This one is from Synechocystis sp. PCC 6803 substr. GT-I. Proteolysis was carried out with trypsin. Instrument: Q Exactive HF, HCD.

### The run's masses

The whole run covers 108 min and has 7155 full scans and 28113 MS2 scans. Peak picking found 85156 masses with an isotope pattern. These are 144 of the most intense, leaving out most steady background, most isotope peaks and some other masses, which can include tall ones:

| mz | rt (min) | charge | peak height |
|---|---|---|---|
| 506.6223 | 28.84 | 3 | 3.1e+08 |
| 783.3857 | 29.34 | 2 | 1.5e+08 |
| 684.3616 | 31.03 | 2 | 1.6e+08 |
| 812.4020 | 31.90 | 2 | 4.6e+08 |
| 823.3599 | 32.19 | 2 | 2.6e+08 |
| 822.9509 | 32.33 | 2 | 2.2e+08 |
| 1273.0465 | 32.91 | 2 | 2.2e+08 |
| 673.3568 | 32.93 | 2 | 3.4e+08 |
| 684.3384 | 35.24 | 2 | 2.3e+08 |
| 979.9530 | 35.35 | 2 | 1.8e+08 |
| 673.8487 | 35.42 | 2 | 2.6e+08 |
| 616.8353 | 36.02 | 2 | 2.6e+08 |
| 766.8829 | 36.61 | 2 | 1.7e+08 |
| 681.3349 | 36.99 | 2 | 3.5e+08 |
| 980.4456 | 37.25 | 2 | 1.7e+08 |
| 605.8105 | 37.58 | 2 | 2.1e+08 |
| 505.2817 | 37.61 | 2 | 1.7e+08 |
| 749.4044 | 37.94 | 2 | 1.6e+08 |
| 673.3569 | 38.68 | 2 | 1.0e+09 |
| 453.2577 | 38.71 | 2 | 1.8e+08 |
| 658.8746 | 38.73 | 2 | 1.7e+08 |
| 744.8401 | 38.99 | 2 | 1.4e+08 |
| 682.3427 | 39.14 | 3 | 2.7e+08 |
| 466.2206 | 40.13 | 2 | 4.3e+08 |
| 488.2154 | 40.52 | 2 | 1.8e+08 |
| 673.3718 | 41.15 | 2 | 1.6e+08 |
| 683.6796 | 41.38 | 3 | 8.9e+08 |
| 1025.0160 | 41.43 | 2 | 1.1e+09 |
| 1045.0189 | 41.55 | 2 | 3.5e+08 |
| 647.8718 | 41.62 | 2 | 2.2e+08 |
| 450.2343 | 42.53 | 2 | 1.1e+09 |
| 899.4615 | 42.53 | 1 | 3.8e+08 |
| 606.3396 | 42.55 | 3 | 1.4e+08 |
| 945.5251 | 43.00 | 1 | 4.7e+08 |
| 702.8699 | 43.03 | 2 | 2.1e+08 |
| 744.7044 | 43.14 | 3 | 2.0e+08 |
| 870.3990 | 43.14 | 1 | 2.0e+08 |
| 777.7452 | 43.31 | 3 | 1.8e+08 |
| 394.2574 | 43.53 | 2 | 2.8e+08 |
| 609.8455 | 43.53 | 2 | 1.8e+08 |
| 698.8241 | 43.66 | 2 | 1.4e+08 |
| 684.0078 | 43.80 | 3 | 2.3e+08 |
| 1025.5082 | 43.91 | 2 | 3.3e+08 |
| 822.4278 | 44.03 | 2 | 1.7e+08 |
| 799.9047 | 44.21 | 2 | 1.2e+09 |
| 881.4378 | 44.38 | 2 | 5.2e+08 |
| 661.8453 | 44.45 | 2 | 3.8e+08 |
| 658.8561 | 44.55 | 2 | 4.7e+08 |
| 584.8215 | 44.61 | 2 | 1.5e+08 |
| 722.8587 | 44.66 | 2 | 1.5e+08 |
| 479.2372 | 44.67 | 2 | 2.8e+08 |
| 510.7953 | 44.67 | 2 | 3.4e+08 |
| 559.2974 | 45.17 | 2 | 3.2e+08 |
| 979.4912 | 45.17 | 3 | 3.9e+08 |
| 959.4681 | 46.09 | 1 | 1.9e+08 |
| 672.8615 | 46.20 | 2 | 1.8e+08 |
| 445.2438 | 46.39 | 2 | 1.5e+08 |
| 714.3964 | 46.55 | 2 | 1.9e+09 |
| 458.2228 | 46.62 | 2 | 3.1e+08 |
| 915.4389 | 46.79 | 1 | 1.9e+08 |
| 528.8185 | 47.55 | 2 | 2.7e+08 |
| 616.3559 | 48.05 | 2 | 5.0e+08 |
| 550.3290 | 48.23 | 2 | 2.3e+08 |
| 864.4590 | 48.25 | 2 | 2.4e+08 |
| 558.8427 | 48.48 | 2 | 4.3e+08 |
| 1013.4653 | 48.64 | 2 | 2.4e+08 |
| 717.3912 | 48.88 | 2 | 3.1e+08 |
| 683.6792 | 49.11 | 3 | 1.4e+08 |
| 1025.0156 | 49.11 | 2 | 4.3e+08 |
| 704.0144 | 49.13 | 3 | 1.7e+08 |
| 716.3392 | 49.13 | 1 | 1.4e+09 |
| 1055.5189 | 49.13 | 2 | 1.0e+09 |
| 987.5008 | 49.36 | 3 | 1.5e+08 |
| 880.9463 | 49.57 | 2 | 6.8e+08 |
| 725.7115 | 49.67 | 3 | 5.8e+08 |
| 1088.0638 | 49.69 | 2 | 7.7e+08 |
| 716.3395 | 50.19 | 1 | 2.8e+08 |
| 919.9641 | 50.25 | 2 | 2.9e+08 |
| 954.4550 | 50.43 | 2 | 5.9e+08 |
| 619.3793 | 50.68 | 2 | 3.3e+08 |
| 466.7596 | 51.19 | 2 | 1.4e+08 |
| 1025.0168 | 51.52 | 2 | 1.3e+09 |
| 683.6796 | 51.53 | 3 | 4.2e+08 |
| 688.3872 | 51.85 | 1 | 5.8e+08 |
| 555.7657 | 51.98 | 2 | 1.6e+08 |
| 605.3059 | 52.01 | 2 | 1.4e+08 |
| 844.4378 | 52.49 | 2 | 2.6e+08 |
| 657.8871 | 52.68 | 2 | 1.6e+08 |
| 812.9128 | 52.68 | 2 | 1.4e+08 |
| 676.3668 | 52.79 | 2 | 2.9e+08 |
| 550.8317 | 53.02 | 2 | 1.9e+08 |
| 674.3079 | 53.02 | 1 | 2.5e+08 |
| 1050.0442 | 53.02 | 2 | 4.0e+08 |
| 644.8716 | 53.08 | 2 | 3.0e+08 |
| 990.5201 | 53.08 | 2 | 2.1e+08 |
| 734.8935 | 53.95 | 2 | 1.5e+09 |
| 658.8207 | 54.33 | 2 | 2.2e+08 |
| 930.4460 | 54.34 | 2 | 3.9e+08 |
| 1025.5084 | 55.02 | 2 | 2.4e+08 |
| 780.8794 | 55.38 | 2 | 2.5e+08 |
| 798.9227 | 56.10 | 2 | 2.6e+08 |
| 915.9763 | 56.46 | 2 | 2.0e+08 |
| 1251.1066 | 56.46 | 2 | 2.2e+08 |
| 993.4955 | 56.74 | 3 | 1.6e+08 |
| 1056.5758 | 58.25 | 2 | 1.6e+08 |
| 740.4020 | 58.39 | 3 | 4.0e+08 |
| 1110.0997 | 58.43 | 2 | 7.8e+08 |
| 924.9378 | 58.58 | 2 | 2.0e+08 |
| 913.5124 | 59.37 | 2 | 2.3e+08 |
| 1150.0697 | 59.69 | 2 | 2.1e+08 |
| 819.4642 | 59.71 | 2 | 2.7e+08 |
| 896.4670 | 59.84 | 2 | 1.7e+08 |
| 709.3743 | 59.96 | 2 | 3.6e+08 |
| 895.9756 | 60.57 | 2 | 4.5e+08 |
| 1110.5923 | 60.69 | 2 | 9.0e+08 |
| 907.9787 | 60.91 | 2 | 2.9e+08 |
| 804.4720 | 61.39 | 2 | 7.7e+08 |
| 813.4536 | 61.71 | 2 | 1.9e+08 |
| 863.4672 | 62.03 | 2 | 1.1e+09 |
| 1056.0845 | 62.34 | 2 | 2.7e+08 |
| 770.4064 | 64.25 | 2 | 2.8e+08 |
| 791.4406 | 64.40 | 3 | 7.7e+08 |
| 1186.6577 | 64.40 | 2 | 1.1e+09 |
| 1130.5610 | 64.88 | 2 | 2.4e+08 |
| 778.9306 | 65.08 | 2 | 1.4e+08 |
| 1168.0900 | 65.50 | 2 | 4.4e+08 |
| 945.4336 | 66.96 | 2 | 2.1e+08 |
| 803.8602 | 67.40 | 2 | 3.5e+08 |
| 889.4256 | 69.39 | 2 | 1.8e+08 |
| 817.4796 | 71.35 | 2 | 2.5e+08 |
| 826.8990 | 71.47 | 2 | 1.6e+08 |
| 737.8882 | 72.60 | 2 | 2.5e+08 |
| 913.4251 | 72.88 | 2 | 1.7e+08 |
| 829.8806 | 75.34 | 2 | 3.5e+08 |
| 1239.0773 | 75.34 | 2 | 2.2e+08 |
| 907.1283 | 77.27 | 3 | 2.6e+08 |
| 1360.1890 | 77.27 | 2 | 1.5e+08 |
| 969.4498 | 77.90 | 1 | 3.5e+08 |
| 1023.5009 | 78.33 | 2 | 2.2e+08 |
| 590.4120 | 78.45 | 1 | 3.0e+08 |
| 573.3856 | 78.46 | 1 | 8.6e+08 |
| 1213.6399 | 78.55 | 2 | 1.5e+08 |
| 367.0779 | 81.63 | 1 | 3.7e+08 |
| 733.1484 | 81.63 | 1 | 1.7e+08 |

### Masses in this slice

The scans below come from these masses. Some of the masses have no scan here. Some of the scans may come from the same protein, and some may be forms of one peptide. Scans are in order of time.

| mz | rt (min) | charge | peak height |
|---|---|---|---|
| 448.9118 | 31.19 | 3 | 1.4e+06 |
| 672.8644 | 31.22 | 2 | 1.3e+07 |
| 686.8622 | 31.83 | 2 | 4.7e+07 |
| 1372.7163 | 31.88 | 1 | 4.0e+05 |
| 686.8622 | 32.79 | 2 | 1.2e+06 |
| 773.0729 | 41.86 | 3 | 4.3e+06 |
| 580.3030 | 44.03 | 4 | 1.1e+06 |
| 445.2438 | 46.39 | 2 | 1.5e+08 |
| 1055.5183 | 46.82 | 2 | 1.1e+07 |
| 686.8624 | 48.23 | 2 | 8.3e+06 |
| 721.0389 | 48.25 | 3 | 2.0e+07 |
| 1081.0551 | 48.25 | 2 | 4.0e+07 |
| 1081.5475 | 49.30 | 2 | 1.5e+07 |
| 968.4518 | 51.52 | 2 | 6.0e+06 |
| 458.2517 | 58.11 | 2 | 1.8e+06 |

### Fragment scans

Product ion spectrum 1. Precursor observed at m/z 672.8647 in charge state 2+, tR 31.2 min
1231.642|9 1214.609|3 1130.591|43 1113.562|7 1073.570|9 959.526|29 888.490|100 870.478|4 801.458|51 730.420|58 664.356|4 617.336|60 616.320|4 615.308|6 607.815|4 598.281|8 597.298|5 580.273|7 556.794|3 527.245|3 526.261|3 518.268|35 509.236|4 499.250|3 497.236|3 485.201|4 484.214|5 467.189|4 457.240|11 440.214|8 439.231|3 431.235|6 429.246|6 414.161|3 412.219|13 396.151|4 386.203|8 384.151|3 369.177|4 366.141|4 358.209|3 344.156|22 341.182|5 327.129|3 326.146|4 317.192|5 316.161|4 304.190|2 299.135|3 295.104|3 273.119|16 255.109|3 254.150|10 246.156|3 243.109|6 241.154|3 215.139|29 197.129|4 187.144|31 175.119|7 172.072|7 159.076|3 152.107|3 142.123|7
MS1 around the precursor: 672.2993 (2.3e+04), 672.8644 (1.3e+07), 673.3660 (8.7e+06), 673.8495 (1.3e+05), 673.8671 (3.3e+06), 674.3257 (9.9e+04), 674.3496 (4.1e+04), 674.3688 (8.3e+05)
Sequence: ITGNASAIVSNAAR (99%)
Assignments:
1231.642|9[y13] 1214.609|3[y13-NH3] 1130.591|43[y12] 1113.562|7[y12-NH3] 1073.570|9[y11] 959.526|29[y10] 888.490|100[y9] 870.478|4[y9-H2O] 801.458|51[y8] 730.420|58[y7] 664.356|4[p-NH3++] 617.336|60[y6] 616.320|4[y13++] 615.308|6[b7] 607.815|4[y13-NH3++] 598.281|8[b7-NH3] 597.298|5[b7-H2O] 580.273|7[unknown] 556.794|3[y12-H2O++] 527.245|3[b6-NH3] 526.261|3[b6-H2O] 518.268|35[y5] 509.236|4[unknown] 499.250|3[unknown] 497.236|3[unknown] 485.201|4[unknown] 484.214|5[unknown] 467.189|4[unknown] 457.240|11[b5] 440.214|8[b5-NH3] 439.231|3[b5-H2O] 431.235|6[y4] 429.246|6[a5] 414.161|3[unknown] 412.219|13[unknown] 396.151|4[unknown] 386.203|8[b4] 384.151|3[unknown] 369.177|4[b4-NH3] 366.141|4[unknown] 358.209|3[a4] 344.156|22[TGNA internal] 341.182|5[unknown] 327.129|3[unknown] 326.146|4[unknown] 317.192|5[y3] 316.161|4[unknown] 304.190|2[unknown] 299.135|3[unknown] 295.104|3[unknown] 273.119|16[TGN internal] 255.109|3[TGN-H2O internal] 254.150|10[b3-H2O] 246.156|3[y2] 243.109|6[GNA internal] 241.154|3[unknown] 215.139|29[b2] 197.129|4[b2-H2O] 187.144|31[a2] 175.119|7[y1] 172.072|7[GN internal] 159.076|3[TG internal] 152.107|3[unknown] 142.123|7[unknown]

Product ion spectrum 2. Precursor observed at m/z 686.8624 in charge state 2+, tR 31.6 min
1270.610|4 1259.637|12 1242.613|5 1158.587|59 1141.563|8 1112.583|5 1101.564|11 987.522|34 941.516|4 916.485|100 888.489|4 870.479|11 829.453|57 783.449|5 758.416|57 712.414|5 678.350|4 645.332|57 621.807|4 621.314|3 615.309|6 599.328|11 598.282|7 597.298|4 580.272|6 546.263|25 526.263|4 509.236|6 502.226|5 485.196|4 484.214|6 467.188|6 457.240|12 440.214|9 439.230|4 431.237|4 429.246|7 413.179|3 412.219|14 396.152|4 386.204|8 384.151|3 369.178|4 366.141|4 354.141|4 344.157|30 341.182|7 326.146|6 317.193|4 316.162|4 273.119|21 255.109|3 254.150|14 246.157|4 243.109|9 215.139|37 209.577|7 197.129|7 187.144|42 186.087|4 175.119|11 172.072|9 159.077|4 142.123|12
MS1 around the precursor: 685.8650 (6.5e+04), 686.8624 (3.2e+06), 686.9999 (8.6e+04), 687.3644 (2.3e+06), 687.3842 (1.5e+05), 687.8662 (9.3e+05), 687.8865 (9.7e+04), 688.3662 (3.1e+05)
Relative to scan 1, the neutral mass is about 28.00 Da heavier. The peaks in common include that scan's b2, b4, b5, b7, y1, y2, y3 and y4. Moved by the same mass: that scan's y5 to 546.263, y6 to 645.332, y7 to 758.416, y8 to 829.453, y9 to 916.485.
Sequence: ITGNASAIVS(+27.99)NAAR (90%)
Assignments:
1270.610|4[unknown] 1259.637|12[y13] 1242.613|5[y13-NH3] 1158.587|59[y12] 1141.563|8[y12-NH3] 1112.583|5[unknown] 1101.564|11[y11] 987.522|34[y10] 941.516|4[unknown] 916.485|100[y9] 888.489|4[unknown] 870.479|11[unknown] 829.453|57[y8] 783.449|5[unknown] 758.416|57[y7] 712.414|5[unknown] 678.350|4[p-NH3++] 645.332|57[y6] 621.807|4[y13-NH3++] 621.314|3[y13-H2O++] 615.309|6[b7] 599.328|11[unknown] 598.282|7[b7-NH3] 597.298|4[b7-H2O] 580.272|6[unknown] 546.263|25[y5] 526.263|4[b6-H2O] 509.236|6[unknown] 502.226|5[unknown] 485.196|4[unknown] 484.214|6[unknown] 467.188|6[unknown] 457.240|12[b5] 440.214|9[b5-NH3] 439.230|4[b5-H2O] 431.237|4[y4] 429.246|7[a5] 413.179|3[unknown] 412.219|14[unknown] 396.152|4[unknown] 386.204|8[b4] 384.151|3[unknown] 369.178|4[b4-NH3] 366.141|4[unknown] 354.141|4[unknown] 344.157|30[TGNA internal] 341.182|7[unknown] 326.146|6[unknown] 317.193|4[y3] 316.162|4[unknown] 273.119|21[TGN internal] 255.109|3[TGN-H2O internal] 254.150|14[b3-H2O] 246.157|4[y2] 243.109|9[GNA internal] 215.139|37[b2] 209.577|7[unknown] 197.129|7[b2-H2O] 187.144|42[a2] 186.087|4[NA internal] 175.119|11[y1] 172.072|9[GN internal] 159.077|4[TG internal] 142.123|12[unknown]

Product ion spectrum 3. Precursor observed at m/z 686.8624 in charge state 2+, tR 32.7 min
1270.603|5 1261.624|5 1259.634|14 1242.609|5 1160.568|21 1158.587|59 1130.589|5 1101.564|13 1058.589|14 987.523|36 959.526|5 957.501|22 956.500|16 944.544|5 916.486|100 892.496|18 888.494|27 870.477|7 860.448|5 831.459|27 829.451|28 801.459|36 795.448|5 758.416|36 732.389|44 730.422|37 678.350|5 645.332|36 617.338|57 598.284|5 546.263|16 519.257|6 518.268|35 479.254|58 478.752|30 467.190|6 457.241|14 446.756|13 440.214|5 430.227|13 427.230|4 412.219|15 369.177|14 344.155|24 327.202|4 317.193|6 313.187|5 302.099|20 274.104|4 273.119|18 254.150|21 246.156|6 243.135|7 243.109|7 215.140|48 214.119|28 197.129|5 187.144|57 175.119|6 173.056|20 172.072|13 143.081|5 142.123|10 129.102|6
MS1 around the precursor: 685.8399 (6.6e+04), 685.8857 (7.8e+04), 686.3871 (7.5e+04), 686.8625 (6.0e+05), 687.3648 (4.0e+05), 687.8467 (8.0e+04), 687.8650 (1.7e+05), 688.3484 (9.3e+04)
Sequence: ITGNASAIVS(+27.99)NAAR (45%) or ITGNAS(+27.99)AIVSNAAR (45%)
These differ only in where the modification sits.
Assignments for the first candidate:
1270.603|5[unknown] 1261.624|5[unknown] 1259.634|14[y13] 1242.609|5[y13-NH3] 1160.568|21[unknown] 1158.587|59[y12] 1130.589|5[unknown] 1101.564|13[y11] 1058.589|14[unknown] 987.523|36[y10] 959.526|5[unknown] 957.501|22[unknown] 956.500|16[unknown] 944.544|5[unknown] 916.486|100[y9] 892.496|18[unknown] 888.494|27[unknown] 870.477|7[unknown] 860.448|5[unknown] 831.459|27[unknown] 829.451|28[y8] 801.459|36[unknown] 795.448|5[unknown] 758.416|36[y7] 732.389|44[unknown] 730.422|37[unknown] 678.350|5[p-NH3++] 645.332|36[y6] 617.338|57[unknown] 598.284|5[b7-NH3] 546.263|16[y5] 519.257|6[unknown] 518.268|35[unknown] 479.254|58[unknown] 478.752|30[unknown] 467.190|6[unknown] 457.241|14[b5] 446.756|13[unknown] 440.214|5[b5-NH3] 430.227|13[unknown] 427.230|4[unknown] 412.219|15[unknown] 369.177|14[b4-NH3] 344.155|24[TGNA internal] 327.202|4[unknown] 317.193|6[y3] 313.187|5[unknown] 302.099|20[unknown] 274.104|4[unknown] 273.119|18[TGN internal] 254.150|21[b3-H2O] 246.156|6[y2] 243.135|7[unknown] 243.109|7[GNA internal] 215.140|48[b2] 214.119|28[unknown] 197.129|5[b2-H2O] 187.144|57[a2] 175.119|6[y1] 173.056|20[unknown] 172.072|13[GN internal] 143.081|5[AA internal] 142.123|10[unknown] 129.102|6[unknown]

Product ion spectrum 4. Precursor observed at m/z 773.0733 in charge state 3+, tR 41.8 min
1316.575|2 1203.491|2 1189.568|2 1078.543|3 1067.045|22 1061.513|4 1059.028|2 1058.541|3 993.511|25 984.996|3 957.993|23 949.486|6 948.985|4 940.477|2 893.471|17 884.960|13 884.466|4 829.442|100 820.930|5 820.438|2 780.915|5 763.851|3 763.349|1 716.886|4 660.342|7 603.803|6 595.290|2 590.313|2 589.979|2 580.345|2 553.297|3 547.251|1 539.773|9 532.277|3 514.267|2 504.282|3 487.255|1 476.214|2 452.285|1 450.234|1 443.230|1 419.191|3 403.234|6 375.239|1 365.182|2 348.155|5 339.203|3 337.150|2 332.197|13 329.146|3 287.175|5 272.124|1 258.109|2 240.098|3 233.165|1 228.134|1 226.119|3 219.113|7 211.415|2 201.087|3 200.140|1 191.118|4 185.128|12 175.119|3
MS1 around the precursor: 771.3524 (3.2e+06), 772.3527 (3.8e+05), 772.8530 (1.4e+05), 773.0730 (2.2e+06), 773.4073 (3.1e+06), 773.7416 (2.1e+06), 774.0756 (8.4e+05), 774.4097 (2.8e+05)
Sequence: ALFAEQPQLIQPGGNAYTSRR (99%)
Assignments:
1316.575|2[unknown] 1203.491|2[unknown] 1189.568|2[y11-NH3] 1078.543|3[y10] 1067.045|22[y19++] 1061.513|4[y10-NH3] 1059.028|2[unknown] 1058.541|3[y19-NH3++] 993.511|25[y18++] 984.996|3[y18-NH3++] 957.993|23[y17++] 949.486|6[y17-NH3++] 948.985|4[y17-H2O++] 940.477|2[unknown] 893.471|17[y16++] 884.960|13[y16-NH3++] 884.466|4[y16-H2O++] 829.442|100[y15++] 820.930|5[y15-NH3++] 820.438|2[y15-H2O++] 780.915|5[y14++] 763.851|3[unknown] 763.349|1[unknown] 716.886|4[y13++] 660.342|7[b6] 603.803|6[y11++] 595.290|2[y11-NH3++] 590.313|2[unknown] 589.979|2[unknown] 580.345|2[PQLIQ internal] 553.297|3[unknown] 547.251|1[unknown] 539.773|9[y10++] 532.277|3[b5] 514.267|2[b5-H2O] 504.282|3[a5] 487.255|1[unknown] 476.214|2[FAEQ internal] 452.285|1[PQLI internal] 450.234|1[unknown] 443.230|1[unknown] 419.191|3[unknown] 403.234|6[b4] 375.239|1[a4] 365.182|2[unknown] 348.155|5[FAE internal] 339.203|3[PQL internal] 337.150|2[unknown] 332.197|13[b3] 329.146|3[AEQ internal] 287.175|5[unknown] 272.124|1[unknown] 258.109|2[EQ internal] 240.098|3[EQ-H2O internal] 233.165|1[unknown] 228.134|1[unknown] 226.119|3[QP internal] 219.113|7[FA internal] 211.415|2[unknown] 201.087|3[AE internal] 200.140|1[unknown] 191.118|4[FA-CO internal] 185.128|12[b2] 175.119|3[y1]

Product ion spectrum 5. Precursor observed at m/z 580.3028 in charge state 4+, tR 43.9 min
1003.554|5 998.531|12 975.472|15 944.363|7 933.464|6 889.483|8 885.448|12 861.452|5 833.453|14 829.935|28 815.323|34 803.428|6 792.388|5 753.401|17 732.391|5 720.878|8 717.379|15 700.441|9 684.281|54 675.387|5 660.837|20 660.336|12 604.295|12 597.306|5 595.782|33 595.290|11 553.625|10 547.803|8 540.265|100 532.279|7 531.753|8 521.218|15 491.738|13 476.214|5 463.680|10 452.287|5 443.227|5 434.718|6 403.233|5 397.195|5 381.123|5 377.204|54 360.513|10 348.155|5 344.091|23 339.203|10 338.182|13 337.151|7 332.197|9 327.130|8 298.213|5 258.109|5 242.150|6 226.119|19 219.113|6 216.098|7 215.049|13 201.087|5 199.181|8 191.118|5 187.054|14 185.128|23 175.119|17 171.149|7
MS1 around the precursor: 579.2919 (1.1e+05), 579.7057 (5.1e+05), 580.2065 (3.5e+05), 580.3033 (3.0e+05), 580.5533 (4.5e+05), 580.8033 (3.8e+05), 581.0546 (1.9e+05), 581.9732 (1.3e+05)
Against scan 4, the neutral mass is about 0.98 Da heavier. Shared peaks include that scan's b2, b3, b4, b5, b6 and y1. Moved by the same mass, divided by the ion's charge: that scan's y10++ to 540.265, y11++ to 604.295, y13++ to 717.379, y15++ to 829.935.
Sequence: ALFAEQPQLIQPGGN(+0.98)AYTSRR (99%)
Assignments:
1003.554|5[unknown] 998.531|12[b9] 975.472|15[unknown] 944.363|7[unknown] 933.464|6[unknown] 889.483|8[unknown] 885.448|12[b8] 861.452|5[unknown] 833.453|14[unknown] 829.935|28[y15++] 815.323|34[unknown] 803.428|6[unknown] 792.388|5[unknown] 753.401|17[y6] 732.391|5[unknown] 720.878|8[unknown] 717.379|15[y13++] 700.441|9[unknown] 684.281|54[unknown] 675.387|5[unknown] 660.837|20[y12++] 660.336|12[b6] 604.295|12[y11++] 597.306|5[unknown] 595.782|33[y11-NH3++] 595.290|11[y11-H2O++] 553.625|10[y15+++] 547.803|8[unknown] 540.265|100[y10++] 532.279|7[b5] 531.753|8[y10-NH3++] 521.218|15[unknown] 491.738|13[y9++] 476.214|5[FAEQ internal] 463.680|10[unknown] 452.287|5[PQLI internal] 443.227|5[unknown] 434.718|6[y7++] 403.233|5[b4] 397.195|5[unknown] 381.123|5[unknown] 377.204|54[y6++] 360.513|10[y10+++] 348.155|5[FAE internal] 344.091|23[unknown] 339.203|10[PQL internal] 338.182|13[unknown] 337.151|7[unknown] 332.197|9[b3] 327.130|8[PGGN(+0.98) internal] 298.213|5[unknown] 258.109|5[EQ internal] 242.150|6[QL internal] 226.119|19[QP internal] 219.113|6[FA internal] 216.098|7[unknown] 215.049|13[unknown] 201.087|5[AE internal] 199.181|8[unknown] 191.118|5[FA-CO internal] 187.054|14[unknown] 185.128|23[b2] 175.119|17[y1] 171.149|7[unknown]

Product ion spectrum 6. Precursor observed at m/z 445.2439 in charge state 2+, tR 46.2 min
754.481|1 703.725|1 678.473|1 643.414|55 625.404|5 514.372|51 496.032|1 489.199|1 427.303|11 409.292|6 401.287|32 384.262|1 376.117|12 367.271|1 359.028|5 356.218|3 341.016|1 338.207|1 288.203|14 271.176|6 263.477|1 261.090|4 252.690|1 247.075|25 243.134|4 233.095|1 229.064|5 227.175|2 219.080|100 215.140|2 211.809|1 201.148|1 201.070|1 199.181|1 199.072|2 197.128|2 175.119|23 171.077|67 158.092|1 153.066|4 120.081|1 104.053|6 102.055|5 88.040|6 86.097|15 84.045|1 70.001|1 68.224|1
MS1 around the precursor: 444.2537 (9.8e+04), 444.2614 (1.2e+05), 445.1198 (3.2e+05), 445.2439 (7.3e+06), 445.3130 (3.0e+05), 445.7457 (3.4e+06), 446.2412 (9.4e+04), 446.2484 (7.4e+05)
Sequence: DMEIILR (99%)
Assignments:
754.481|1[unknown] 703.725|1[unknown] 678.473|1[unknown] 643.414|55[y5] 625.404|5[y5-H2O] 514.372|51[y4] 496.032|1[unknown] 489.199|1[b4] 427.303|11[unknown] 409.292|6[unknown] 401.287|32[y3] 384.262|1[y3-NH3] 376.117|12[b3] 367.271|1[unknown] 359.028|5[unknown] 356.218|3[EII internal] 341.016|1[unknown] 338.207|1[EII-H2O internal] 288.203|14[y2] 271.176|6[y2-NH3] 263.477|1[unknown] 261.090|4[ME internal] 252.690|1[unknown] 247.075|25[b2] 243.134|4[EI internal] 233.095|1[ME-CO internal] 229.064|5[b2-H2O] 227.175|2[II internal] 219.080|100[a2] 215.140|2[EI-CO internal] 211.809|1[unknown] 201.148|1[unknown] 201.070|1[unknown] 199.181|1[II-CO internal] 199.072|2[unknown] 197.128|2[unknown] 175.119|23[y1] 171.077|67[unknown] 158.092|1[y1-NH3] 153.066|4[unknown] 120.081|1[unknown] 104.053|6[M immonium] 102.055|5[E immonium] 88.040|6[a1] 86.097|15[L/I immonium] 84.045|1[E-H2O immonium] 70.001|1[unknown] 68.224|1[unknown]

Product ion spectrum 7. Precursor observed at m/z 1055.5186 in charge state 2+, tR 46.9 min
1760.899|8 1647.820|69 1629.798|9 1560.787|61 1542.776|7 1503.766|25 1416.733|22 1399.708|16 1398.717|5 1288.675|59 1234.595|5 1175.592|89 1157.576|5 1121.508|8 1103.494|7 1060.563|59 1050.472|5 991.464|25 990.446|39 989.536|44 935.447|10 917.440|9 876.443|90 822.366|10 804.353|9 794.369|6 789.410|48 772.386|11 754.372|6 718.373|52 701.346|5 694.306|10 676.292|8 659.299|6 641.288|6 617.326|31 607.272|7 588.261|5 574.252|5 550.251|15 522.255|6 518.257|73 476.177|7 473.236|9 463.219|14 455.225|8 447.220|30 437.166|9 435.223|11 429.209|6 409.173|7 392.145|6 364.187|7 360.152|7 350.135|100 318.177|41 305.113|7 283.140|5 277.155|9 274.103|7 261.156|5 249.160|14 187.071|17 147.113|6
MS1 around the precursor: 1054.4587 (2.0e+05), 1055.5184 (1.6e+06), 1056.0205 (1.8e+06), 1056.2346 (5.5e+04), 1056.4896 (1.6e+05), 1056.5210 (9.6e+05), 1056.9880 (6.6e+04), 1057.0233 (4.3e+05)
Sequence: GEYLSGSQLDALSATVAEGNK (99%)
Assignments:
1760.899|8[y18] 1647.820|69[y17] 1629.798|9[y17-H2O] 1560.787|61[y16] 1542.776|7[y16-H2O] 1503.766|25[y15] 1416.733|22[y14] 1399.708|16[y14-NH3] 1398.717|5[y14-H2O] 1288.675|59[y13] 1234.595|5[b12] 1175.592|89[y12] 1157.576|5[y12-H2O] 1121.508|8[b11] 1103.494|7[b11-H2O] 1060.563|59[y11] 1050.472|5[b10] 991.464|25[unknown] 990.446|39[unknown] 989.536|44[y10] 935.447|10[b9] 917.440|9[b9-H2O] 876.443|90[y9] 822.366|10[b8] 804.353|9[b8-H2O] 794.369|6[a8] 789.410|48[y8] 772.386|11[y8-NH3] 754.372|6[unknown] 718.373|52[y7] 701.346|5[y7-NH3] 694.306|10[b7] 676.292|8[b7-H2O] 659.299|6[unknown] 641.288|6[unknown] 617.326|31[y6] 607.272|7[b6] 588.261|5[unknown] 574.252|5[unknown] 550.251|15[b5] 522.255|6[a5] 518.257|73[y5] 476.177|7[unknown] 473.236|9[unknown] 463.219|14[b4] 455.225|8[unknown] 447.220|30[y4] 437.166|9[unknown] 435.223|11[a4] 429.209|6[y4-H2O] 409.173|7[unknown] 392.145|6[unknown] 364.187|7[YLS internal] 360.152|7[SGSQ internal] 350.135|100[b3] 318.177|41[y3] 305.113|7[unknown] 283.140|5[unknown] 277.155|9[YL internal] 274.103|7[unknown] 261.156|5[y2] 249.160|14[YL-CO internal] 187.071|17[b2] 147.113|6[y1]

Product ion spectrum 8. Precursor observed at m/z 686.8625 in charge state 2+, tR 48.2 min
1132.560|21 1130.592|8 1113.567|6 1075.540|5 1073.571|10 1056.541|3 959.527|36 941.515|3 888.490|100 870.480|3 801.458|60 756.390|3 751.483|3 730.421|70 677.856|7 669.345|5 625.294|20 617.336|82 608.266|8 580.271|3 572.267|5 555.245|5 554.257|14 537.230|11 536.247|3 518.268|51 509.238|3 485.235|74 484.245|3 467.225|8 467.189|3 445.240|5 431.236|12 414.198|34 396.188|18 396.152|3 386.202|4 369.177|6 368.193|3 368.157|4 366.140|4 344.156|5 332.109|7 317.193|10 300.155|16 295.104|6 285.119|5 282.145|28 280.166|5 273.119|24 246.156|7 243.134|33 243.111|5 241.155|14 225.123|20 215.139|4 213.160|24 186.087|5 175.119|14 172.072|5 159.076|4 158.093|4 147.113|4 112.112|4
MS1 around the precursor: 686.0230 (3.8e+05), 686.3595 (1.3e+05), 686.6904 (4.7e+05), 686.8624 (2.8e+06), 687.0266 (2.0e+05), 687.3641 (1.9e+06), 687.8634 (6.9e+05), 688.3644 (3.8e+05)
The same precursor as scan 2, but 17 min later. A modification may sit on another residue here, which would move the fragments between the two sites. Recurring here: scan 2's y1, y2, y3 and y4.
Sequence: (+27.99)-ITGNASAIVSNAAR (65%) or IT(+27.99)GNASAIVSNAAR (25%)
These differ only in where the modification sits.
Assignments for the first candidate:
1132.560|21[unknown] 1130.592|8[y12] 1113.567|6[y12-NH3] 1075.540|5[unknown] 1073.571|10[y11] 1056.541|3[b11] 959.527|36[y10] 941.515|3[y10-H2O] 888.490|100[y9] 870.480|3[y9-H2O] 801.458|60[y8] 756.390|3[b8] 751.483|3[unknown] 730.421|70[y7] 677.856|7[p-H2O++] 669.345|5[unknown] 625.294|20[b7-H2O] 617.336|82[y6] 608.266|8[unknown] 580.271|3[unknown] 572.267|5[b6] 555.245|5[b6-NH3] 554.257|14[b6-H2O] 537.230|11[unknown] 536.247|3[unknown] 518.268|51[y5] 509.238|3[unknown] 485.235|74[b5] 484.245|3[unknown] 467.225|8[b5-H2O] 467.189|3[unknown] 445.240|5[unknown] 431.236|12[y4] 414.198|34[b4] 396.188|18[b4-H2O] 396.152|3[unknown] 386.202|4[a4] 369.177|6[unknown] 368.193|3[unknown] 368.157|4[unknown] 366.140|4[unknown] 344.156|5[TGNA internal] 332.109|7[unknown] 317.193|10[y3] 300.155|16[b3] 295.104|6[unknown] 285.119|5[unknown] 282.145|28[b3-H2O] 280.166|5[unknown] 273.119|24[TGN internal] 246.156|7[y2] 243.134|33[b2] 243.111|5[GNA internal] 241.155|14[unknown] 225.123|20[b2-H2O] 215.139|4[a2] 213.160|24[IV internal] 186.087|5[NA internal] 175.119|14[y1] 172.072|5[GN internal] 159.076|4[TG internal] 158.093|4[y1-NH3] 147.113|4[unknown] 112.112|4[unknown]

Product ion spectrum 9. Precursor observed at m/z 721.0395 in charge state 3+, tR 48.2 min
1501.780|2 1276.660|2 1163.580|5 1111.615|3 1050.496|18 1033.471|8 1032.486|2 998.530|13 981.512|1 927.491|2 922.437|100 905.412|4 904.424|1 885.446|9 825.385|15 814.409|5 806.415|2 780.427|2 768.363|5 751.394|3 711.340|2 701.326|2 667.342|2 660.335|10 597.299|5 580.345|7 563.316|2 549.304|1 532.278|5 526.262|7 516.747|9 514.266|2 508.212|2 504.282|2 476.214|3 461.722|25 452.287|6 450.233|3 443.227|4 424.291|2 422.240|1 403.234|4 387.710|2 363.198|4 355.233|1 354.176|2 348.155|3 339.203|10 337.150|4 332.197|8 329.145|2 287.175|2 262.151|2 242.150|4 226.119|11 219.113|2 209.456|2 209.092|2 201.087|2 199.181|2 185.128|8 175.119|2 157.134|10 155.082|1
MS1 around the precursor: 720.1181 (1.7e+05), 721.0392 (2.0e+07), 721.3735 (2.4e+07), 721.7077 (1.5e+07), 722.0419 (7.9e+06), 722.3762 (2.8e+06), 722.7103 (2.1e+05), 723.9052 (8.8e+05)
Relative to scan 4, this peptide measures about 156.10 Da lighter. Recurring here: that scan's b2, b3, b4, b5, b6 and y1. Moved by the same mass, divided by the ion's charge: scan 4's y10 to 922.437 (y9 here), y10++ to 461.722 (y9++ here), y15++ to 751.394 (y14++ here).
Sequence: ALFAEQPQLIQPGGNAYTSR (99%)
Assignments:
1501.780|2[y14] 1276.660|2[y12] 1163.580|5[y11] 1111.615|3[b10] 1050.496|18[y10] 1033.471|8[y10-NH3] 1032.486|2[y10-H2O] 998.530|13[b9] 981.512|1[b9-NH3] 927.491|2[unknown] 922.437|100[y9] 905.412|4[y9-NH3] 904.424|1[y9-H2O] 885.446|9[b8] 825.385|15[y8] 814.409|5[unknown] 806.415|2[y15-H2O++] 780.427|2[unknown] 768.363|5[y7] 751.394|3[y14++] 711.340|2[y6] 701.326|2[unknown] 667.342|2[unknown] 660.335|10[b6] 597.299|5[y5] 580.345|7[PQLIQ internal] 563.316|2[unknown] 549.304|1[unknown] 532.278|5[b5] 526.262|7[y4] 516.747|9[y10-H2O++] 514.266|2[b5-H2O] 508.212|2[unknown] 504.282|2[a5] 476.214|3[FAEQ internal] 461.722|25[y9++] 452.287|6[PQLI internal] 450.233|3[unknown] 443.227|4[unknown] 424.291|2[unknown] 422.240|1[unknown] 403.234|4[b4] 387.710|2[unknown] 363.198|4[y3] 355.233|1[QLI internal] 354.176|2[QPQ internal] 348.155|3[FAE internal] 339.203|10[PQL internal] 337.150|4[unknown] 332.197|8[b3] 329.145|2[AEQ internal] 287.175|2[unknown] 262.151|2[y2] 242.150|4[QL internal] 226.119|11[QP internal] 219.113|2[FA internal] 209.456|2[unknown] 209.092|2[unknown] 201.087|2[AE internal] 199.181|2[unknown] 185.128|8[b2] 175.119|2[y1] 157.134|10[a2] 155.082|1[PG internal]

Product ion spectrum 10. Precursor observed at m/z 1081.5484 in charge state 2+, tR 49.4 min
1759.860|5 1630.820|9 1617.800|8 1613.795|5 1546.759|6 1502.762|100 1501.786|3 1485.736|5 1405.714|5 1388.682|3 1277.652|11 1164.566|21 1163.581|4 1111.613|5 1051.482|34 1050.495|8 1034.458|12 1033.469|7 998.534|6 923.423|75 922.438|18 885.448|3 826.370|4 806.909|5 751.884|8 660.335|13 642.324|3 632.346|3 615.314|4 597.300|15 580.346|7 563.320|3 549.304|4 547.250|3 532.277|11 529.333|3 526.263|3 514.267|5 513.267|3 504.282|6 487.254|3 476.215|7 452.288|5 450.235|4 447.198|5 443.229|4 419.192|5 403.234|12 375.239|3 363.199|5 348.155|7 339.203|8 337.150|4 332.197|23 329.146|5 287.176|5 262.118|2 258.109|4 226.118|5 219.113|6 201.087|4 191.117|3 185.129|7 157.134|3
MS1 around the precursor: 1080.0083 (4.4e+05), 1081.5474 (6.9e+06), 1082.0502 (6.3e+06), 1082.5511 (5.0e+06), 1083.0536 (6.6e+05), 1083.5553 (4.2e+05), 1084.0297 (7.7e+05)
Relative to scan 9, the neutral mass is about 0.99 Da heavier. The peaks in common include that scan's b5, b6, b8, b9, b10, y3, y4 and y5. Moved by the same mass: scan 9's y8 to 826.370, y9 to 923.423, y10 to 1051.482, y11 to 1164.566, y12 to 1277.652.
Sequence: ALFAEQPQLIQPGGN(+0.98)AYTSR (98%)
Assignments:
1759.860|5[y16] 1630.820|9[y15] 1617.800|8[unknown] 1613.795|5[y15-NH3] 1546.759|6[unknown] 1502.762|100[y14] 1501.786|3[unknown] 1485.736|5[y14-NH3] 1405.714|5[y13] 1388.682|3[y13-NH3] 1277.652|11[y12] 1164.566|21[y11] 1163.581|4[unknown] 1111.613|5[b10] 1051.482|34[y10] 1050.495|8[unknown] 1034.458|12[y10-NH3] 1033.469|7[y10-H2O] 998.534|6[b9] 923.423|75[y9] 922.438|18[unknown] 885.448|3[b8] 826.370|4[y8] 806.909|5[y15-H2O++] 751.884|8[y14++] 660.335|13[b6] 642.324|3[b6-H2O] 632.346|3[unknown] 615.314|4[unknown] 597.300|15[y5] 580.346|7[PQLIQ internal] 563.320|3[unknown] 549.304|4[unknown] 547.250|3[unknown] 532.277|11[b5] 529.333|3[unknown] 526.263|3[y4] 514.267|5[b5-H2O] 513.267|3[unknown] 504.282|6[a5] 487.254|3[unknown] 476.215|7[FAEQ internal] 452.288|5[PQLI internal] 450.235|4[unknown] 447.198|5[unknown] 443.229|4[unknown] 419.192|5[unknown] 403.234|12[b4] 375.239|3[a4] 363.199|5[y3] 348.155|7[FAE internal] 339.203|8[PQL internal] 337.150|4[unknown] 332.197|23[b3] 329.146|5[AEQ internal] 287.176|5[unknown] 262.118|2[unknown] 258.109|4[EQ internal] 226.118|5[QP internal] 219.113|6[FA internal] 201.087|4[AE internal] 191.117|3[FA-CO internal] 185.129|7[b2] 157.134|3[a2]

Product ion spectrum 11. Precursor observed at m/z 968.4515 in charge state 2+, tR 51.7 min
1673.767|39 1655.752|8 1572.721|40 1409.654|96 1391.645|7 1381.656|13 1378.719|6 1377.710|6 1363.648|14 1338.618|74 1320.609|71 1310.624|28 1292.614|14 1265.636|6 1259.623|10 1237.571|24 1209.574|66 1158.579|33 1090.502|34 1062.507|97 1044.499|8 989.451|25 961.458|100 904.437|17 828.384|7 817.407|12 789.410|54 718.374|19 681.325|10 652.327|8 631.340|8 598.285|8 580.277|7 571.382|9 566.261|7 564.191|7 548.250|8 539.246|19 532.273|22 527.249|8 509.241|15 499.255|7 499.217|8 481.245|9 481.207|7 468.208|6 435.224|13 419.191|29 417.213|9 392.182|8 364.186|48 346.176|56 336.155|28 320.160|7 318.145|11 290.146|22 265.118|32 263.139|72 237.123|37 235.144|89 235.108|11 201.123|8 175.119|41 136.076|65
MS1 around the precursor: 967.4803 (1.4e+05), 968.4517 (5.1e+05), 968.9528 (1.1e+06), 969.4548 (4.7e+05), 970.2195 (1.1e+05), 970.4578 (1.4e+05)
Sequence: YVTYAT(+27.99)FTGDASVLEDR (50%) or YVTYATFT(+27.99)GDASVLEDR (35%)
These differ only in where the modification sits.
Assignments for the first candidate:
1673.767|39[y15] 1655.752|8[y15-H2O] 1572.721|40[y14] 1409.654|96[y13] 1391.645|7[y13-H2O] 1381.656|13[unknown] 1378.719|6[unknown] 1377.710|6[unknown] 1363.648|14[unknown] 1338.618|74[y12] 1320.609|71[y12-H2O] 1310.624|28[unknown] 1292.614|14[unknown] 1265.636|6[unknown] 1259.623|10[unknown] 1237.571|24[unknown] 1209.574|66[y11] 1158.579|33[unknown] 1090.502|34[unknown] 1062.507|97[y10] 1044.499|8[y10-H2O] 989.451|25[unknown] 961.458|100[y9] 904.437|17[y8] 828.384|7[y15-H2O++] 817.407|12[unknown] 789.410|54[y7] 718.374|19[y6] 681.325|10[unknown] 652.327|8[unknown] 631.340|8[y5] 598.285|8[b5] 580.277|7[b5-H2O] 571.382|9[unknown] 566.261|7[unknown] 564.191|7[unknown] 548.250|8[unknown] 539.246|19[unknown] 532.273|22[y4] 527.249|8[b4] 509.241|15[b4-H2O] 499.255|7[a4] 499.217|8[unknown] 481.245|9[unknown] 481.207|7[unknown] 468.208|6[unknown] 435.224|13[VTYA internal] 419.191|29[y3] 417.213|9[unknown] 392.182|8[unknown] 364.186|48[b3] 346.176|56[b3-H2O] 336.155|28[TYA internal] 320.160|7[unknown] 318.145|11[TYA-H2O internal] 290.146|22[y2] 265.118|32[TY internal] 263.139|72[b2] 237.123|37[TY-CO internal] 235.144|89[a2] 235.108|11[YA internal] 201.123|8[VT internal] 175.119|41[y1] 136.076|65[Y immonium]

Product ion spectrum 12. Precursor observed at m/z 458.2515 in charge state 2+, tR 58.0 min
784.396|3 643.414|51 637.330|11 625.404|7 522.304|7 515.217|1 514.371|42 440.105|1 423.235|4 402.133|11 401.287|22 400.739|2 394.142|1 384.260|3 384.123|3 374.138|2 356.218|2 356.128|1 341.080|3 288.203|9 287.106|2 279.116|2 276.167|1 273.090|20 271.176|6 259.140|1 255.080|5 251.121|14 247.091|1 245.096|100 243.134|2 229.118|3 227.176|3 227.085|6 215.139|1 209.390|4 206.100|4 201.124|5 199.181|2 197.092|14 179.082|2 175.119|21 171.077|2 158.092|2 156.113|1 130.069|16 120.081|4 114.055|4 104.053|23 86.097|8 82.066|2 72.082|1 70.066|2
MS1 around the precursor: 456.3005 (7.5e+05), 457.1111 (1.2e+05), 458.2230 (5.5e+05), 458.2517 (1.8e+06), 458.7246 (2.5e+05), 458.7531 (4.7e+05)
Against scan 6, the neutral mass is about 26.02 Da heavier. Recurring here: that scan's y1, y2, y3, y4 and y5. Moved by the same mass: scan 6's b2 to 273.090, b3 to 402.133, b4 to 515.217.
Sequence: (+26.02)-DMEIILR (55%)
Assignments:
784.396|3[unknown] 643.414|51[y5] 637.330|11[unknown] 625.404|7[y5-H2O] 522.304|7[unknown] 515.217|1[b4] 514.371|42[y4] 440.105|1[unknown] 423.235|4[unknown] 402.133|11[b3] 401.287|22[y3] 400.739|2[unknown] 394.142|1[unknown] 384.260|3[y3-NH3] 384.123|3[b3-H2O] 374.138|2[a3] 356.218|2[EII internal] 356.128|1[unknown] 341.080|3[unknown] 288.203|9[y2] 287.106|2[unknown] 279.116|2[unknown] 276.167|1[unknown] 273.090|20[b2] 271.176|6[y2-NH3] 259.140|1[unknown] 255.080|5[b2-H2O] 251.121|14[unknown] 247.091|1[unknown] 245.096|100[a2] 243.134|2[EI internal] 229.118|3[unknown] 227.176|3[II internal] 227.085|6[unknown] 215.139|1[EI-CO internal] 209.390|4[unknown] 206.100|4[unknown] 201.124|5[unknown] 199.181|2[II-CO internal] 197.092|14[unknown] 179.082|2[unknown] 175.119|21[y1] 171.077|2[unknown] 158.092|2[y1-NH3] 156.113|1[unknown] 130.069|16[unknown] 120.081|4[unknown] 114.055|4[a1] 104.053|23[M immonium] 86.097|8[L/I immonium] 82.066|2[unknown] 72.082|1[unknown] 70.066|2[unknown]

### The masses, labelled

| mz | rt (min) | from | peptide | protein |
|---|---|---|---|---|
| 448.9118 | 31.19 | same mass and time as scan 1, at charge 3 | ITGNASAIVSNAAR | cpcB |
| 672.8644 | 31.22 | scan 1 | ITGNASAIVSNAAR | cpcB |
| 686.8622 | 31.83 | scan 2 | ITGNASAIVS(+27.99)NAAR | cpcB |
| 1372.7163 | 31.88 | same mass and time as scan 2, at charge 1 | ITGNASAIVS(+27.99)NAAR | cpcB |
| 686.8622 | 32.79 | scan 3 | ITGNASAIVS(+27.99)NAAR (site uncertain) | cpcB |
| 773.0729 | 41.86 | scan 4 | ALFAEQPQLIQPGGNAYTSRR | cpcB |
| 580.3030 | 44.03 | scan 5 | ALFAEQPQLIQPGGN(+0.98)AYTSRR | cpcB |
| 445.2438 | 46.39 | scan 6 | DMEIILR | cpcB |
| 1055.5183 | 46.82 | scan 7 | GEYLSGSQLDALSATVAEGNK | cpcB |
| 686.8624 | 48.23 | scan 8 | (+27.99)-ITGNASAIVSNAAR (site uncertain) | cpcB |
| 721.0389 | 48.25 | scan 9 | ALFAEQPQLIQPGGNAYTSR | cpcB |
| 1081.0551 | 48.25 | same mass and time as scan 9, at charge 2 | ALFAEQPQLIQPGGNAYTSR | cpcB |
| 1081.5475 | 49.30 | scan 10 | ALFAEQPQLIQPGGN(+0.98)AYTSR | cpcB |
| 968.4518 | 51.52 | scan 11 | YVTYAT(+27.99)FTGDASVLEDR (site uncertain) | cpcB |
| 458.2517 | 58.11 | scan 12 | (+26.02)-DMEIILR (uncertain) | cpcB, if the peptide is right |

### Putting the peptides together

- Scans 1, 2, 3, 4, 5, 6, 7, 8, 9, 10 and 11: 6 peptides of C-phycocyanin beta subunit (cpcB, Q54714). These scans cover residues 16-36, 44-78 and 85-108 of its 172 residues. Scan 12 may belong here too.